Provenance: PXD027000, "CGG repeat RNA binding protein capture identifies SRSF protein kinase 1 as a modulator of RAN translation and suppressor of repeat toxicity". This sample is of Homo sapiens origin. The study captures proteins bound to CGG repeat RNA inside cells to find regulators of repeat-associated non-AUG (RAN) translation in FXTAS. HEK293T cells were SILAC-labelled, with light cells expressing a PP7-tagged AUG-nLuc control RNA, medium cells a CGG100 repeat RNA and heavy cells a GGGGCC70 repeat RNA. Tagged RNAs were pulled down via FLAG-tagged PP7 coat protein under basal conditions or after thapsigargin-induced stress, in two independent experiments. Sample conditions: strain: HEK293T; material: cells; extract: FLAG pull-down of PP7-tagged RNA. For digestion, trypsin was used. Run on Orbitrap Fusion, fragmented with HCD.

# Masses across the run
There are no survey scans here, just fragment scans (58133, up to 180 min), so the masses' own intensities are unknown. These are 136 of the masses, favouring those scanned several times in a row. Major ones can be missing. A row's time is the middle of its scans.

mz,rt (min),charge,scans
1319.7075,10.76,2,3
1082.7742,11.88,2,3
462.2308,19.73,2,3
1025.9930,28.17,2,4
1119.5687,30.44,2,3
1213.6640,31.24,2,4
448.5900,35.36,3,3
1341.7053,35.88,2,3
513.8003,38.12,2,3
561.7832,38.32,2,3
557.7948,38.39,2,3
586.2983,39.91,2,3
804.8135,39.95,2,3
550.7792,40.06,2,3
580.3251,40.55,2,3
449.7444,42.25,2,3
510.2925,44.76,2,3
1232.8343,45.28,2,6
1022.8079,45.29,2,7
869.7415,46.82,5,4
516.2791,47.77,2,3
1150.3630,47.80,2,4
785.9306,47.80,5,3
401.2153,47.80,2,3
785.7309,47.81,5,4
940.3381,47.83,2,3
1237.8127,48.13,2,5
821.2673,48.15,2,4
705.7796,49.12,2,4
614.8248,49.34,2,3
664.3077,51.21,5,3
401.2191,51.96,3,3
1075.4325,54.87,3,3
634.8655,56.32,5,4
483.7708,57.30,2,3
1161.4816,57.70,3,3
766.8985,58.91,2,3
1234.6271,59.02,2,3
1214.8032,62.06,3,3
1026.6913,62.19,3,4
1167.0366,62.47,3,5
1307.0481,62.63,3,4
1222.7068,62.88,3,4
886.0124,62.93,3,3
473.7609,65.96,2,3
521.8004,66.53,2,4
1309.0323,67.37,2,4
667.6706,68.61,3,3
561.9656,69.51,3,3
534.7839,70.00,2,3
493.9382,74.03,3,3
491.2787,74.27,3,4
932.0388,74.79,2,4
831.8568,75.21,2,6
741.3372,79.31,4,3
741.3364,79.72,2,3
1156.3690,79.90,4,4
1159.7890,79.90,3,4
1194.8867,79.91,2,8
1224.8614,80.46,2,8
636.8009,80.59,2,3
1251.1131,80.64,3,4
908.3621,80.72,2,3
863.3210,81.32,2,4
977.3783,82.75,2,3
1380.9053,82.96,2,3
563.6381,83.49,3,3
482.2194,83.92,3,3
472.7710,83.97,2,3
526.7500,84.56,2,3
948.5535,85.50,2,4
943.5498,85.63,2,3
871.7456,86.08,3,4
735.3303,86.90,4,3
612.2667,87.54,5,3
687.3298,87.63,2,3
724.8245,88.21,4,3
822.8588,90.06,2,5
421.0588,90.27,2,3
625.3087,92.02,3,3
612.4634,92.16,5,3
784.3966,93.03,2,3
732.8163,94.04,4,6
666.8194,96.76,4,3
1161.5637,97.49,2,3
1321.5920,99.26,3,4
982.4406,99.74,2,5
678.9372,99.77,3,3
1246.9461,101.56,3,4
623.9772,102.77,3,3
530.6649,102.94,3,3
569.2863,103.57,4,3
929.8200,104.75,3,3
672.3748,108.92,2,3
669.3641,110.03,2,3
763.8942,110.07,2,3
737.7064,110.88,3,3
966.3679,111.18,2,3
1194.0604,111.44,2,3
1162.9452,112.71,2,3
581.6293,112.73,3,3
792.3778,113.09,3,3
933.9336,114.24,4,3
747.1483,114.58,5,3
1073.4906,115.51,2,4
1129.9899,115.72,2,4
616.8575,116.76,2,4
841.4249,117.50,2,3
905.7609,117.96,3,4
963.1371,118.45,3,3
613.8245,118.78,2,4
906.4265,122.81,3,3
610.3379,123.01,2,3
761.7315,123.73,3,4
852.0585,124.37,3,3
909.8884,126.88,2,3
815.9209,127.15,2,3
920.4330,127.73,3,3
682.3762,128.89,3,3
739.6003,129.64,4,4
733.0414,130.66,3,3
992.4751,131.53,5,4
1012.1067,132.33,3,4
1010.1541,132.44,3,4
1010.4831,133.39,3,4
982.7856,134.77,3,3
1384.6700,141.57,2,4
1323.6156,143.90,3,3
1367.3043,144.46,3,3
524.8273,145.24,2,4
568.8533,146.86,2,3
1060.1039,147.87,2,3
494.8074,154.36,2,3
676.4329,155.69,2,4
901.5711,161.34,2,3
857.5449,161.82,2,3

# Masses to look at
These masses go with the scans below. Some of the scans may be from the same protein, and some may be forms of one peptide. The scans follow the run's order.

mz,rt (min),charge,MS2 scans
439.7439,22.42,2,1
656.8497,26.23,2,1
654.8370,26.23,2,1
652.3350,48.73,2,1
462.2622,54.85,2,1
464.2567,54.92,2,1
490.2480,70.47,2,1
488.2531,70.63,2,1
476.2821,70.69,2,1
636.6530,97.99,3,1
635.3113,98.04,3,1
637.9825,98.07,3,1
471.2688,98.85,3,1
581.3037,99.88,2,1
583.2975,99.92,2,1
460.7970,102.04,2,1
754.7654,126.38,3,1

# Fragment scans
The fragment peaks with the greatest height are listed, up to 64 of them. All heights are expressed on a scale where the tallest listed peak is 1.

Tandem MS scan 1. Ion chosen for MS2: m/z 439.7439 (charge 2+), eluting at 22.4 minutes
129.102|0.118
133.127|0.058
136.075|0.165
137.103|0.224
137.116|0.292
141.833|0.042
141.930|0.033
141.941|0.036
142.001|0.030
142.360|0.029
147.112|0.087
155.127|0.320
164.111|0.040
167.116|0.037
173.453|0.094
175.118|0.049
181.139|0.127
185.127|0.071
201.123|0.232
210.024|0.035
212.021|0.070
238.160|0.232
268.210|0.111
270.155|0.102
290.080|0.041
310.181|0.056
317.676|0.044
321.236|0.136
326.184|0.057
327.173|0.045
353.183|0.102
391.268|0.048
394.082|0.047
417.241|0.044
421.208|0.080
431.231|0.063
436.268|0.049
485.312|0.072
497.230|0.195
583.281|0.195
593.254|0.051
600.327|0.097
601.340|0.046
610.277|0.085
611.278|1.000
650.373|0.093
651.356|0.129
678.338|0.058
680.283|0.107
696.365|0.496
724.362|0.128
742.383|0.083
Putative IDs:
* R[+10.0083]GESGNIK[+8.0142] (fairly confident)
Assigned peaks: 137.116 -> y(1)-H2O, 155.127 -> y(1), 268.210 -> y(2), 353.183 -> b(3), 431.231 -> precursor-NH3^2, 497.230 -> b(5), 583.281 -> a(6), 611.278 -> b(6), 696.365 -> a(7), 724.362 -> b(7)

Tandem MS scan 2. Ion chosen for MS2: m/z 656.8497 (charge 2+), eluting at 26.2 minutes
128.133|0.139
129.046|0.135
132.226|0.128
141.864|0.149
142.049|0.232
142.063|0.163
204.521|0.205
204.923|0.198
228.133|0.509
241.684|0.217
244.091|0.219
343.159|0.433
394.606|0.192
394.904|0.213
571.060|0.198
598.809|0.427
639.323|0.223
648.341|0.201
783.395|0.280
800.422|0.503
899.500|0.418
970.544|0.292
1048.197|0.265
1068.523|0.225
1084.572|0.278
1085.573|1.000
Putative IDs:
* VQDAVQQHQQK[+4.0251] (leaning)
Assigned peaks: 228.133 -> b(2), 244.091 -> internal QD, 343.159 -> b(3), 598.809 -> y(10)-NH3^2, 648.341 -> precursor-NH3^2, 783.395 -> y(6)-NH3, 800.422 -> y(6), 899.500 -> y(7), 970.544 -> y(8), 1068.523 -> y(9)-NH3, 1085.573 -> y(9)

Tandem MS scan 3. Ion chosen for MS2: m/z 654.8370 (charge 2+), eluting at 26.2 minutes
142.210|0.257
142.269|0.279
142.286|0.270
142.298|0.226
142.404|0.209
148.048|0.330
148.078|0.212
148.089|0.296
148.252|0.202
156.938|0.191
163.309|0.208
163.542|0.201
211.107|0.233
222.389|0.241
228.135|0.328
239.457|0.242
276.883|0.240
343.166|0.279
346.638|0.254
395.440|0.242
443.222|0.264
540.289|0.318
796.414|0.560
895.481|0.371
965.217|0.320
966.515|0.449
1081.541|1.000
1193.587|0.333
Putative IDs:
* VQDAVQQHQQK (confident)
Assigned peaks: 211.107 -> b(2)-NH3, 228.135 -> b(2), 343.166 -> b(3), 540.289 -> y(4), 796.414 -> y(6), 895.481 -> y(7), 966.515 -> y(8), 1081.541 -> y(9)

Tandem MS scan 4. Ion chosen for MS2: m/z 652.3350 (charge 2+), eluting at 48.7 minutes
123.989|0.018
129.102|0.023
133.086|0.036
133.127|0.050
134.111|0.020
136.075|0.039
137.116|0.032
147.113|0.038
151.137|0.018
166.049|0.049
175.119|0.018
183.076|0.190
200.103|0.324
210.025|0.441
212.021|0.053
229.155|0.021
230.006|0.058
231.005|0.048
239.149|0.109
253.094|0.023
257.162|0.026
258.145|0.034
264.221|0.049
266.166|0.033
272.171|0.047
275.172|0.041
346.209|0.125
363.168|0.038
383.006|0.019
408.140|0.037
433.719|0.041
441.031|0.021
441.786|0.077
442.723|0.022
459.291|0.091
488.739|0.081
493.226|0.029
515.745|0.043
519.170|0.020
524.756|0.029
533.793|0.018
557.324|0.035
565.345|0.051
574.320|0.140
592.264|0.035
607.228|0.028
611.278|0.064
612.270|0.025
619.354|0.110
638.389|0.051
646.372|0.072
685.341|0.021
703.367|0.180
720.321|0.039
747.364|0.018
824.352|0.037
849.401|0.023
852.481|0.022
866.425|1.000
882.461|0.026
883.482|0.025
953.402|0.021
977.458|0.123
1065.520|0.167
Putative IDs: unidentified

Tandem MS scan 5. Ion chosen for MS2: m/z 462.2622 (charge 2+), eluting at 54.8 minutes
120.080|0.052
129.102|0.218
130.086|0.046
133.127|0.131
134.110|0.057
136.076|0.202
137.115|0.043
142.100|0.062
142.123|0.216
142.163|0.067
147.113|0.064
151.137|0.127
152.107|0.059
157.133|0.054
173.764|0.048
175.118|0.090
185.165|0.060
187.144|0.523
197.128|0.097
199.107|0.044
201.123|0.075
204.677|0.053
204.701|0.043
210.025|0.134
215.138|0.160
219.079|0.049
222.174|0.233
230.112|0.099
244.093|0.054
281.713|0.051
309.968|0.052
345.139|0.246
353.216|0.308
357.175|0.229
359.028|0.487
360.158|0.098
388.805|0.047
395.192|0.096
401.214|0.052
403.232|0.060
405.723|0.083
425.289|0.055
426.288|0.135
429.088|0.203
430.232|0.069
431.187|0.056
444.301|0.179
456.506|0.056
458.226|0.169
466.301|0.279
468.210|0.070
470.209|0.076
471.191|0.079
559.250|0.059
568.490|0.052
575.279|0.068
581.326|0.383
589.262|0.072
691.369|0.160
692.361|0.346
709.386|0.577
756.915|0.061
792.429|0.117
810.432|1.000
Putative IDs:
* ITQDLMAK[+4.0251] (confident)
Assigned peaks: 133.127 -> y(1)-H2O, 134.110 -> y(1)-NH3, 151.137 -> y(1), 187.144 -> a(2), 197.128 -> b(2)-H2O, 215.138 -> b(2), 222.174 -> y(2), 230.112 -> internal TQ, 244.093 -> internal QD, 345.139 -> internal TQD, 353.216 -> y(3), 357.175 -> internal QDL, 360.158 -> internal DLM, 405.723 -> y(7)^2, 430.232 -> a(4), 458.226 -> b(4), 466.301 -> y(4), 581.326 -> y(5), 691.369 -> y(6)-H2O, 692.361 -> y(6)-NH3, 709.386 -> y(6), 792.429 -> y(7)-H2O, 810.432 -> y(7)

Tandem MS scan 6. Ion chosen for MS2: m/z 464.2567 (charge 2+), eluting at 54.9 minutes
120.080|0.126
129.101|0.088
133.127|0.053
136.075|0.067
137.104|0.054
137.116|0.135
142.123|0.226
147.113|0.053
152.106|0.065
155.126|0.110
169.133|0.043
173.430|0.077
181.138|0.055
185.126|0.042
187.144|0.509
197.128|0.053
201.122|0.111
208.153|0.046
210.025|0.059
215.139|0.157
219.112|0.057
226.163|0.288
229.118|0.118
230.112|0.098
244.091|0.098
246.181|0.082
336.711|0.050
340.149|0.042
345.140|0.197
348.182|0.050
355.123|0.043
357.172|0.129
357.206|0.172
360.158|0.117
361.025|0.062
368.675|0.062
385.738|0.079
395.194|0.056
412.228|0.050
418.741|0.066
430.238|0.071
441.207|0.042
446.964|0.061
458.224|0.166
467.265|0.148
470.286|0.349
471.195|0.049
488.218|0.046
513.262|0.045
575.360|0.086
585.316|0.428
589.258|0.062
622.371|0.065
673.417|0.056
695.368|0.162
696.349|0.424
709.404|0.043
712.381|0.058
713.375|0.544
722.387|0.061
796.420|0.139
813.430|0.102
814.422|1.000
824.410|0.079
Compared with scan 5, the neutral mass is about 3.99 Da heavier. The peaks in common include that scan's b(2) and b(4). Shifted by that mass: that scan's y(1) to 155.126, y(2) to 226.163, y(3) to 357.206, y(4) to 470.286, y(5) to 585.316.
Putative IDs:
* ITQDLMAK[+8.0142] (confident)
Assigned peaks: 137.116 -> y(1)-H2O, 155.126 -> y(1), 187.144 -> a(2), 197.128 -> b(2)-H2O, 201.122 -> internal DL-CO, 208.153 -> y(2)-H2O, 215.139 -> b(2), 226.163 -> y(2), 229.118 -> internal DL, 230.112 -> internal TQ, 244.091 -> internal QD, 345.140 -> internal TQD, 348.182 -> y(6)-H2O^2, 357.206 -> y(3), 360.158 -> internal DLM, 458.224 -> b(4), 470.286 -> y(4), 488.218 -> internal QDLM, 585.316 -> y(5), 695.368 -> y(6)-H2O, 696.349 -> y(6)-NH3, 713.375 -> y(6), 796.420 -> y(7)-H2O, 814.422 -> y(7)

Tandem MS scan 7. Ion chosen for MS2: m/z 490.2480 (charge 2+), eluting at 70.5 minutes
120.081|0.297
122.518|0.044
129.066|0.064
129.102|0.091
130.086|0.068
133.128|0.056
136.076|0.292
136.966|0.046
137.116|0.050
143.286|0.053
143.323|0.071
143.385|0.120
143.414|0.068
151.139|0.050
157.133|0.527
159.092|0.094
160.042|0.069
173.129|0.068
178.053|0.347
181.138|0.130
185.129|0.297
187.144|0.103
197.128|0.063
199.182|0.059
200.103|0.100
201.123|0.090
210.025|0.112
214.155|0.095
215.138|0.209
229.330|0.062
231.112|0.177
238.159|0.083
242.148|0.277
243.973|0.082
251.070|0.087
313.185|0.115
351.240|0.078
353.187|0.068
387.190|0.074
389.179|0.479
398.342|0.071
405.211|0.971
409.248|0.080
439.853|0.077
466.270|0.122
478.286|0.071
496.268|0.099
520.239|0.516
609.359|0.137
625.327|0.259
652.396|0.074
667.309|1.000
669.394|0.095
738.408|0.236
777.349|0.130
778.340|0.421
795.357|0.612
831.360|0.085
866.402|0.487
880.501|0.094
Putative IDs:
* LAQFDYGR[+10.0083] (confident)
Assigned peaks: 120.081 -> immonium F, 136.076 -> immonium Y, 157.133 -> a(2), 185.129 -> b(2), 200.103 -> internal AQ, 242.148 -> y(2), 313.185 -> b(3), 389.179 -> y(6)-H2O^2, 405.211 -> y(3), 520.239 -> y(4), 667.309 -> y(5), 777.349 -> b(7)-H2O, 778.340 -> b(7)-NH3, 795.357 -> b(7), 866.402 -> y(7)

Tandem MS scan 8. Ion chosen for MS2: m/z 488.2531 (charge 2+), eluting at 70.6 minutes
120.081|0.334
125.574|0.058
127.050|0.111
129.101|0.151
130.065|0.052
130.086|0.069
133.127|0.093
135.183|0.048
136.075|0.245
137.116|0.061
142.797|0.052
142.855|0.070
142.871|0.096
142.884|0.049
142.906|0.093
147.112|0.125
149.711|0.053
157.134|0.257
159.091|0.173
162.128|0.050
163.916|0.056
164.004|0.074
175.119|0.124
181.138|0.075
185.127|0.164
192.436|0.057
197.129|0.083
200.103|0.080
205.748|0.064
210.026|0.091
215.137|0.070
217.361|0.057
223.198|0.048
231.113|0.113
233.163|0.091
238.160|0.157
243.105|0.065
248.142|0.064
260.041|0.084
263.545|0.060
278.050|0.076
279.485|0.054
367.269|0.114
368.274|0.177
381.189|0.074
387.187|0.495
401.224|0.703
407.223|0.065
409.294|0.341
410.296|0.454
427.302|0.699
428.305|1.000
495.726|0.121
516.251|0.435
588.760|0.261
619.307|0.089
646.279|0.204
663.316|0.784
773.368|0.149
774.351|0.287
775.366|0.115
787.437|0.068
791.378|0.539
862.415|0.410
Compared with scan 7, this peptide measures about 3.99 Da lighter. Recurring here: scan 7's b(2). Moved by the same mass: scan 7's y(2) to 238.160, y(3) to 401.224, y(4) to 516.251, y(5) to 663.316, y(7) to 862.415.
Putative IDs:
* LAQFDYGR[+6.0201] (confident)
Assigned peaks: 120.081 -> immonium F, 136.075 -> immonium Y, 157.134 -> a(2), 181.138 -> y(1), 185.127 -> b(2), 200.103 -> internal AQ, 238.160 -> y(2), 387.187 -> y(6)-H2O^2, 401.224 -> y(3), 516.251 -> y(4), 663.316 -> y(5), 773.368 -> y(6)-H2O, 774.351 -> y(6)-NH3, 791.378 -> y(6), 862.415 -> y(7)

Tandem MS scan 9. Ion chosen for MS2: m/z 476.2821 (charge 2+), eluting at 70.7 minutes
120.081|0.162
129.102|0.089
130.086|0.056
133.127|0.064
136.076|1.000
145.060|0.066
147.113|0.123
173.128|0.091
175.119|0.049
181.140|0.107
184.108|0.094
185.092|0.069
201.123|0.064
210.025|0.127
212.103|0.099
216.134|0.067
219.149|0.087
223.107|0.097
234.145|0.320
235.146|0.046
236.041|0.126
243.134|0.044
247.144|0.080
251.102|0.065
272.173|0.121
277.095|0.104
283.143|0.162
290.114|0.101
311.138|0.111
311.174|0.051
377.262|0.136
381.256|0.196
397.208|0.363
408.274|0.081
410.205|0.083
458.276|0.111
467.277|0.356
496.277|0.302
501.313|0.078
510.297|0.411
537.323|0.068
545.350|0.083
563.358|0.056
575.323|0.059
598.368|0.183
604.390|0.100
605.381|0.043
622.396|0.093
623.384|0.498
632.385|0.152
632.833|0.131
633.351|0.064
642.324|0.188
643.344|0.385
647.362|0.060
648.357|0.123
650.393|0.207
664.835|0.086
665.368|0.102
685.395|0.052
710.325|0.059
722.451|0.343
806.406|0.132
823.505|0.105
Putative IDs:
* QTVLESIR[+6.0201] (confident)
Assigned peaks: 181.140 -> y(1), 212.103 -> b(2)-H2O, 311.174 -> b(3)-H2O, 381.256 -> y(3), 467.277 -> precursor-H2O^2, 510.297 -> y(4), 623.384 -> y(5), 722.451 -> y(6), 823.505 -> y(7)

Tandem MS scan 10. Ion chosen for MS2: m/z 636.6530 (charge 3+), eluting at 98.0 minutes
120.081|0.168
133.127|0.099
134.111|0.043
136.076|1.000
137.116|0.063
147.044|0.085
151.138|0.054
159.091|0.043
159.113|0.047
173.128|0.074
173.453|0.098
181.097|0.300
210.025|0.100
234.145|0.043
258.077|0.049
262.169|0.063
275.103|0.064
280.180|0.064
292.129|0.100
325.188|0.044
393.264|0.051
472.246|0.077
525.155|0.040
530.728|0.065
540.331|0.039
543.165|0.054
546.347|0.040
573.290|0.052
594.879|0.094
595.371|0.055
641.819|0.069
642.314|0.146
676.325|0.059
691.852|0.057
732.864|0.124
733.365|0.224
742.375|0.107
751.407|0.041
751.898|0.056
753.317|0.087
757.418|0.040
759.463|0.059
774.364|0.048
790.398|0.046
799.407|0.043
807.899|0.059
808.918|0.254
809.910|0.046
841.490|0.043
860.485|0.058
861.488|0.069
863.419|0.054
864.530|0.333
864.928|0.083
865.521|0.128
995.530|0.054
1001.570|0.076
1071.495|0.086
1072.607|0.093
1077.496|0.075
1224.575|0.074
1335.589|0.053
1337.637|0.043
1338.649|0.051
Putative IDs:
* YQDDNSLAHPNLFIEK[+4.0251] (confident)
Assigned peaks: 120.081 -> immonium F, 133.127 -> y(1)-H2O, 134.111 -> y(1)-NH3, 136.076 -> immonium Y, 151.138 -> y(1), 262.169 -> y(2)-H2O, 275.103 -> b(2)-NH3, 280.180 -> y(2), 292.129 -> b(2), 325.188 -> internal PNL, 393.264 -> y(3), 540.331 -> y(4), 751.407 -> y(13)^2, 808.918 -> y(14)^2, 1001.570 -> y(8), 1072.607 -> y(9)

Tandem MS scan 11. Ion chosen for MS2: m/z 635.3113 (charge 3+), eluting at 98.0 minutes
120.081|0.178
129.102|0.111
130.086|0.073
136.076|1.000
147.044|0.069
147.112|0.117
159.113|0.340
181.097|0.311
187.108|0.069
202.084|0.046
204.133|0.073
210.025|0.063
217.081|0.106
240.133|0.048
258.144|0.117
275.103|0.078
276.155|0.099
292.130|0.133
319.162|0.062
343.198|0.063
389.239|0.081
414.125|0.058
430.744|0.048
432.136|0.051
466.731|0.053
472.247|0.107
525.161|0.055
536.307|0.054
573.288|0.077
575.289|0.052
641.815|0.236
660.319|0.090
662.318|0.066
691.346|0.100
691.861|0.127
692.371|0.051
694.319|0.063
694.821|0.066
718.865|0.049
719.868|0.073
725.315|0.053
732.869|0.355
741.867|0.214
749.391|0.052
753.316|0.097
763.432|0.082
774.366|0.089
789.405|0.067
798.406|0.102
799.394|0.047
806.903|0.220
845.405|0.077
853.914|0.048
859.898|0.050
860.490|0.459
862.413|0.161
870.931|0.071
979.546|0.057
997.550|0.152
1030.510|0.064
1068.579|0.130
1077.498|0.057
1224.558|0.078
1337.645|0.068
Against scan 10, the neutral mass is about 4.03 Da lighter. Recurring here: scan 10's b(2). Moved by the same mass: that scan's y(1) to 147.112, y(2) to 276.155, y(3) to 389.239, y(4) to 536.307, y(8) to 997.550.
Putative IDs:
* YQDDNSLAHPNLFIEK (confident)
Assigned peaks: 120.081 -> immonium F, 129.102 -> y(1)-H2O, 130.086 -> y(1)-NH3, 136.076 -> immonium Y, 147.112 -> y(1), 258.144 -> y(2)-H2O, 275.103 -> b(2)-NH3, 276.155 -> y(2), 292.130 -> b(2), 389.239 -> y(3), 430.744 -> y(7)^2, 432.136 -> internal DDNS, 536.307 -> y(4), 749.391 -> y(13)^2, 763.432 -> y(6), 806.903 -> y(14)^2, 860.490 -> y(7), 862.413 -> y(15)-NH3^2, 870.931 -> y(15)^2, 979.546 -> y(8)-H2O, 997.550 -> y(8), 1068.579 -> y(9)

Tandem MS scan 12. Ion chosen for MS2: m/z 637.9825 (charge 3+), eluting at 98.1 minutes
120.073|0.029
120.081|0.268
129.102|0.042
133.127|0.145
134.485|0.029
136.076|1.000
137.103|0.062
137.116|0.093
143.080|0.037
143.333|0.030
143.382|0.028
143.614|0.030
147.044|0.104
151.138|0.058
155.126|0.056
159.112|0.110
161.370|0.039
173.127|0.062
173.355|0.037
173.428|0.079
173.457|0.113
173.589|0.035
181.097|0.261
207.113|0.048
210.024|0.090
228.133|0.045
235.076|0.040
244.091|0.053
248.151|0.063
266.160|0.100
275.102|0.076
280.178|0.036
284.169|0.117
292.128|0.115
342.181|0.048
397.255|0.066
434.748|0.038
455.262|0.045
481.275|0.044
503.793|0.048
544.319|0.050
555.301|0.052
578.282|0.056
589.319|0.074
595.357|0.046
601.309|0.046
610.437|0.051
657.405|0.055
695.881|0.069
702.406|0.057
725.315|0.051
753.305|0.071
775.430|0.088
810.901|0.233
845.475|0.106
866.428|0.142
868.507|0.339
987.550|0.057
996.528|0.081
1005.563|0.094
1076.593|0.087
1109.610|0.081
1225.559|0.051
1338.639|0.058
Compared with scan 11, the neutral mass is about 8.01 Da heavier. Shared peaks include scan 11's b(2). Moved by the same mass: scan 11's y(1) to 155.126, y(2) to 284.169, y(3) to 397.255, y(4) to 544.319, y(7) to 868.507.
Putative IDs:
* YQDDNSLAHPNLFIEK[+8.0142] (confident)
Assigned peaks: 120.081 -> immonium F, 136.076 -> immonium Y, 137.116 -> y(1)-H2O, 155.126 -> y(1), 228.133 -> internal NL, 244.091 -> internal QD, 266.160 -> y(2)-H2O, 275.102 -> b(2)-NH3, 284.169 -> y(2), 292.128 -> b(2), 397.255 -> y(3), 434.748 -> y(7)^2, 544.319 -> y(4), 657.405 -> y(5), 695.881 -> y(12)^2, 810.901 -> y(14)^2, 866.428 -> y(15)-NH3^2, 868.507 -> y(7), 987.550 -> y(8)-H2O, 1005.563 -> y(8), 1076.593 -> y(9)

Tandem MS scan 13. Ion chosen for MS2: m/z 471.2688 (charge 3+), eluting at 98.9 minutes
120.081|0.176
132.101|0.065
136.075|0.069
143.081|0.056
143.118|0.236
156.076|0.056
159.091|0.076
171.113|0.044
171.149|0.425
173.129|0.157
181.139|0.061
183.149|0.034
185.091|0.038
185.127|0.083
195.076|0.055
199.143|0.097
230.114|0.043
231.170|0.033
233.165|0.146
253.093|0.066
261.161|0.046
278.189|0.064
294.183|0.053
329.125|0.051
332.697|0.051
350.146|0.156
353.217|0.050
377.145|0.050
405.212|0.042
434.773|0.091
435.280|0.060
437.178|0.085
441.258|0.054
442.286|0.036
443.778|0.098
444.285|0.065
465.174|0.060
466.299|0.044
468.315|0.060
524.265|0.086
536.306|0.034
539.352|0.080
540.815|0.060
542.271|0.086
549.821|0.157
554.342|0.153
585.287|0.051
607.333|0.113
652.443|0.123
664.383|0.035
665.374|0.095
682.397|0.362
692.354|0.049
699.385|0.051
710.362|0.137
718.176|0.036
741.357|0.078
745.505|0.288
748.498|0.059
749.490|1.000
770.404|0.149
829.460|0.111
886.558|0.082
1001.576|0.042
Putative IDs:
* VVDPDHPLAALVR[+10.0083] (confident)
Assigned peaks: 171.149 -> a(2), 185.127 -> y(1), 199.143 -> b(2), 350.146 -> internal PDH, 353.217 -> internal PLAA, 443.778 -> y(8)^2, 465.174 -> internal DPDH, 466.299 -> internal PLAAL, 468.315 -> y(4), 539.352 -> y(5), 540.815 -> y(10)-H2O^2, 549.821 -> y(10)^2, 607.333 -> y(11)^2, 652.443 -> y(6), 749.490 -> y(7), 886.558 -> y(8), 1001.576 -> y(9)

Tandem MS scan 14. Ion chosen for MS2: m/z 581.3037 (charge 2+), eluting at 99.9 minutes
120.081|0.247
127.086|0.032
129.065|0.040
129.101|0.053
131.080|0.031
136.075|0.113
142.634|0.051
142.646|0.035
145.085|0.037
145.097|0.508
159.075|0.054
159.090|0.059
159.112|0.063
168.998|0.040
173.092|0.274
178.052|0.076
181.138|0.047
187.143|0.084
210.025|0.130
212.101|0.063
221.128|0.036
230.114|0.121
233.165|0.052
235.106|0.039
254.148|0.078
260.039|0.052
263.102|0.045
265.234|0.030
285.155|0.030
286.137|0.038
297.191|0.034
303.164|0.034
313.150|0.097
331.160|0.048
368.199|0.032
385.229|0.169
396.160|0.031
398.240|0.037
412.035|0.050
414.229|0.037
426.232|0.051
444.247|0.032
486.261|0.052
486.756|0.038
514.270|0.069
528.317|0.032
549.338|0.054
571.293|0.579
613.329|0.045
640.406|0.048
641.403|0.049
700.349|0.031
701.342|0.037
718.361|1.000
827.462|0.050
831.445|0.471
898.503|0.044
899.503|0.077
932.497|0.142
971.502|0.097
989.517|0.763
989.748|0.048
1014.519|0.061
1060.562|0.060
Putative IDs:
* TAGTLFGEGFR[+6.0201] (confident)
Assigned peaks: 120.081 -> immonium F, 129.065 -> internal AG, 131.080 -> internal GT-CO, 145.097 -> a(2), 159.075 -> internal GT, 173.092 -> b(2), 181.138 -> y(1), 212.101 -> b(3)-H2O, 230.114 -> b(3), 303.164 -> a(4), 313.150 -> b(4)-H2O, 331.160 -> b(4), 368.199 -> y(3)-NH3, 385.229 -> y(3), 426.232 -> b(5)-H2O, 444.247 -> b(5), 486.261 -> y(9)-H2O^2, 514.270 -> y(4), 571.293 -> y(5), 700.349 -> y(6)-H2O, 701.342 -> y(6)-NH3, 718.361 -> y(6), 831.445 -> y(7), 932.497 -> y(8), 971.502 -> y(9)-H2O, 989.517 -> y(9), 1060.562 -> y(10)

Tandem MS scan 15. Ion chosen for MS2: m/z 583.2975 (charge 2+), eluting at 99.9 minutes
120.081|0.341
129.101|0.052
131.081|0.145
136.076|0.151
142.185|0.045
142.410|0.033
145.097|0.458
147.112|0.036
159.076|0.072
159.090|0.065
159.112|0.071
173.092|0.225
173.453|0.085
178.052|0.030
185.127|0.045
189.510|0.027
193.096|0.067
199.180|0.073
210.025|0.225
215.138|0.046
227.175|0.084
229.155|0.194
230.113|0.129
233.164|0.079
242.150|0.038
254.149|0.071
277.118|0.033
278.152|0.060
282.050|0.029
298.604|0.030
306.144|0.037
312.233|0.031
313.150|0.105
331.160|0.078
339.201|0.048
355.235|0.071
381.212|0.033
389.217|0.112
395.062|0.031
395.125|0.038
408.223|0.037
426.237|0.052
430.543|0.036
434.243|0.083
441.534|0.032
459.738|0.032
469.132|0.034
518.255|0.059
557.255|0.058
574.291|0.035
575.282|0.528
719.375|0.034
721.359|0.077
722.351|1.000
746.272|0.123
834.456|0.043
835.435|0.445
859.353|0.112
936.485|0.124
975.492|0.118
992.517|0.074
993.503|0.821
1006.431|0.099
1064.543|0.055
Relative to scan 14, this peptide measures about 3.99 Da heavier. Recurring here: that scan's b(2), b(3) and b(4). Moved by the same mass: scan 14's y(1) to 185.127, y(3) to 389.217, y(4) to 518.255, y(5) to 575.282, y(6) to 722.351.
Putative IDs:
* TAGTLFGEGFR[+10.0083] (confident)
Assigned peaks: 120.081 -> immonium F, 131.081 -> internal GT-CO, 145.097 -> a(2), 159.076 -> internal GT, 173.092 -> b(2), 185.127 -> y(1), 215.138 -> internal TL, 230.113 -> b(3), 313.150 -> b(4)-H2O, 331.160 -> b(4), 389.217 -> y(3), 426.237 -> b(5)-H2O, 459.738 -> y(8)-H2O^2, 518.255 -> y(4), 574.291 -> precursor-H2O^2, 575.282 -> y(5), 722.351 -> y(6), 835.435 -> y(7), 936.485 -> y(8), 975.492 -> y(9)-H2O, 993.503 -> y(9), 1064.543 -> y(10)

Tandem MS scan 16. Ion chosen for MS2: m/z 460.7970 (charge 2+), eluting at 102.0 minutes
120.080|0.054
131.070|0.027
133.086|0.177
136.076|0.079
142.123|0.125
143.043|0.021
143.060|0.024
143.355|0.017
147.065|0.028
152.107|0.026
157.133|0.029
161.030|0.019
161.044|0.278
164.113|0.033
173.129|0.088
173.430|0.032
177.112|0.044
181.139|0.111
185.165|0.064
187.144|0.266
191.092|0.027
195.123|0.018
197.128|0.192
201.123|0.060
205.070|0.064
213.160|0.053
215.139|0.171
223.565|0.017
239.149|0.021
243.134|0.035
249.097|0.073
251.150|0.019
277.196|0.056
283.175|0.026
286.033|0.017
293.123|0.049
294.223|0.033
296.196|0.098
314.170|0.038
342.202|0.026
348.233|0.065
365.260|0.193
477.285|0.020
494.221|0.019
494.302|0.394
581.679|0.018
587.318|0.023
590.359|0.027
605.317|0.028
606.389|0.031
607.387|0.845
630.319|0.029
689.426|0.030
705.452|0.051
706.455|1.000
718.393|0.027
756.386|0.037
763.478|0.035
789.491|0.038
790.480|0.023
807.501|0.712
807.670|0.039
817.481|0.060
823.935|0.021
Putative IDs:
* ITVLEALR[+6.0201] (confident)
Assigned peaks: 164.113 -> y(1)-NH3, 173.129 -> internal TV-CO, 181.139 -> y(1), 185.165 -> internal VL-CO, 187.144 -> a(2), 197.128 -> b(2)-H2O, 201.123 -> internal TV, 213.160 -> internal VL, 215.139 -> b(2), 243.134 -> internal LE, 277.196 -> y(2)-NH3, 294.223 -> y(2), 296.196 -> b(3)-H2O, 314.170 -> internal LEA, 342.202 -> internal VLE, 348.233 -> y(3)-NH3, 365.260 -> y(3), 494.302 -> y(4), 590.359 -> y(5)-NH3, 607.387 -> y(5), 689.426 -> y(6)-NH3, 706.455 -> y(6), 789.491 -> y(7)-H2O, 790.480 -> y(7)-NH3, 807.501 -> y(7)

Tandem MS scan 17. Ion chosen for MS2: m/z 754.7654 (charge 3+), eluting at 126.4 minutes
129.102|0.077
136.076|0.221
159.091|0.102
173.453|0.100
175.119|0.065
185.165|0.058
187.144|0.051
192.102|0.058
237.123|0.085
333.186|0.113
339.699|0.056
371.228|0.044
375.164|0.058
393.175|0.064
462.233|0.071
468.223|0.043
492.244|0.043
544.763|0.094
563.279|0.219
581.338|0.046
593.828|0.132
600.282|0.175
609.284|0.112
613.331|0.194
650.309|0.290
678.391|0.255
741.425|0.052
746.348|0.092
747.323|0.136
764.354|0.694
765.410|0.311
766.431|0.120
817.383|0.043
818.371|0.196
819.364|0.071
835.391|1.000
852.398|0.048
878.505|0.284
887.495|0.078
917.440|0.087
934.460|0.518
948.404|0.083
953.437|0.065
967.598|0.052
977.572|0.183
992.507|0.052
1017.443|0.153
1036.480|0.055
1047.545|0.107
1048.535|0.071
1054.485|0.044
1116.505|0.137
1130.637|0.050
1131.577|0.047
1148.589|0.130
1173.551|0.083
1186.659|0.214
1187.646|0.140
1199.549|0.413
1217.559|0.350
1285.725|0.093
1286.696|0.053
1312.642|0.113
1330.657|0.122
Putative IDs:
* LLSR[+6.0201]PQDALEGVVLSPSLEAR[+6.0201] (fairly confident)
Assigned peaks: 339.699 -> y(6)^2, 581.338 -> y(5), 593.828 -> b(11)^2, 678.391 -> y(6), 765.410 -> y(7), 878.505 -> y(8), 887.495 -> b(8), 977.572 -> y(9), 1186.659 -> b(11), 1285.725 -> b(12)

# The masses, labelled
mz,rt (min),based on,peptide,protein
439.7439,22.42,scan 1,R[+10.0083]GESGNIK[+8.0142],RSRC1
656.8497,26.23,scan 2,VQDAVQQHQQK[+4.0251] (uncertain),"ATAD3A, if the peptide is right"
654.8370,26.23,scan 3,VQDAVQQHQQK,ATAD3A
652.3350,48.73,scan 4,unknown,-
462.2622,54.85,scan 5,ITQDLMAK[+4.0251],SFSWAP
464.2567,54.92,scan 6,ITQDLMAK[+8.0142],SFSWAP
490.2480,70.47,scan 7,LAQFDYGR[+10.0083],ATAD3A (or a close relative)
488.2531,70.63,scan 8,LAQFDYGR[+6.0201],ATAD3A (or a close relative)
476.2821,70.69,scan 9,QTVLESIR[+6.0201],ATAD3A (or a close relative)
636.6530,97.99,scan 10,YQDDNSLAHPNLFIEK[+4.0251],RSRC1
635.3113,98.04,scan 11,YQDDNSLAHPNLFIEK,RSRC1
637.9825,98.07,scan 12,YQDDNSLAHPNLFIEK[+8.0142],RSRC1
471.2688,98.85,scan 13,VVDPDHPLAALVR[+10.0083],SFSWAP
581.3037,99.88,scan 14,TAGTLFGEGFR[+6.0201],ATAD3A (or a close relative)
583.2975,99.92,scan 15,TAGTLFGEGFR[+10.0083],ATAD3A (or a close relative)
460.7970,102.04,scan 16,ITVLEALR[+6.0201],ATAD3A (or a close relative)
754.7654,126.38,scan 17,LLSR[+6.0201]PQDALEGVVLSPSLEAR[+6.0201],ATAD3A

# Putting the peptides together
- Scans 1, 10, 11 and 12: 2 peptides of Serine/Arginine-related protein 53 (RSRC1, Q96IZ7). These scans cover residues 164-171 and 294-309 of its 334 residues.
- Scans 3, 7, 8, 9, 14, 15, 16 and 17: 6 peptides of ATPase family AAA domain-containing protein 3A (ATAD3A, Q9NVI7). These scans cover residues 220-238, 291-298, 307-327, 506-513 and 558-568 of its 586 residues. 4 of the peptides could also come from a close relative. Scan 2 may belong here too.
- Scans 5, 6 and 13: 2 peptides of Splicing factor, suppressor of white-apricot homolog (SFSWAP, Q12872). These scans cover residues 319-331 and 928-935 of its 951 residues.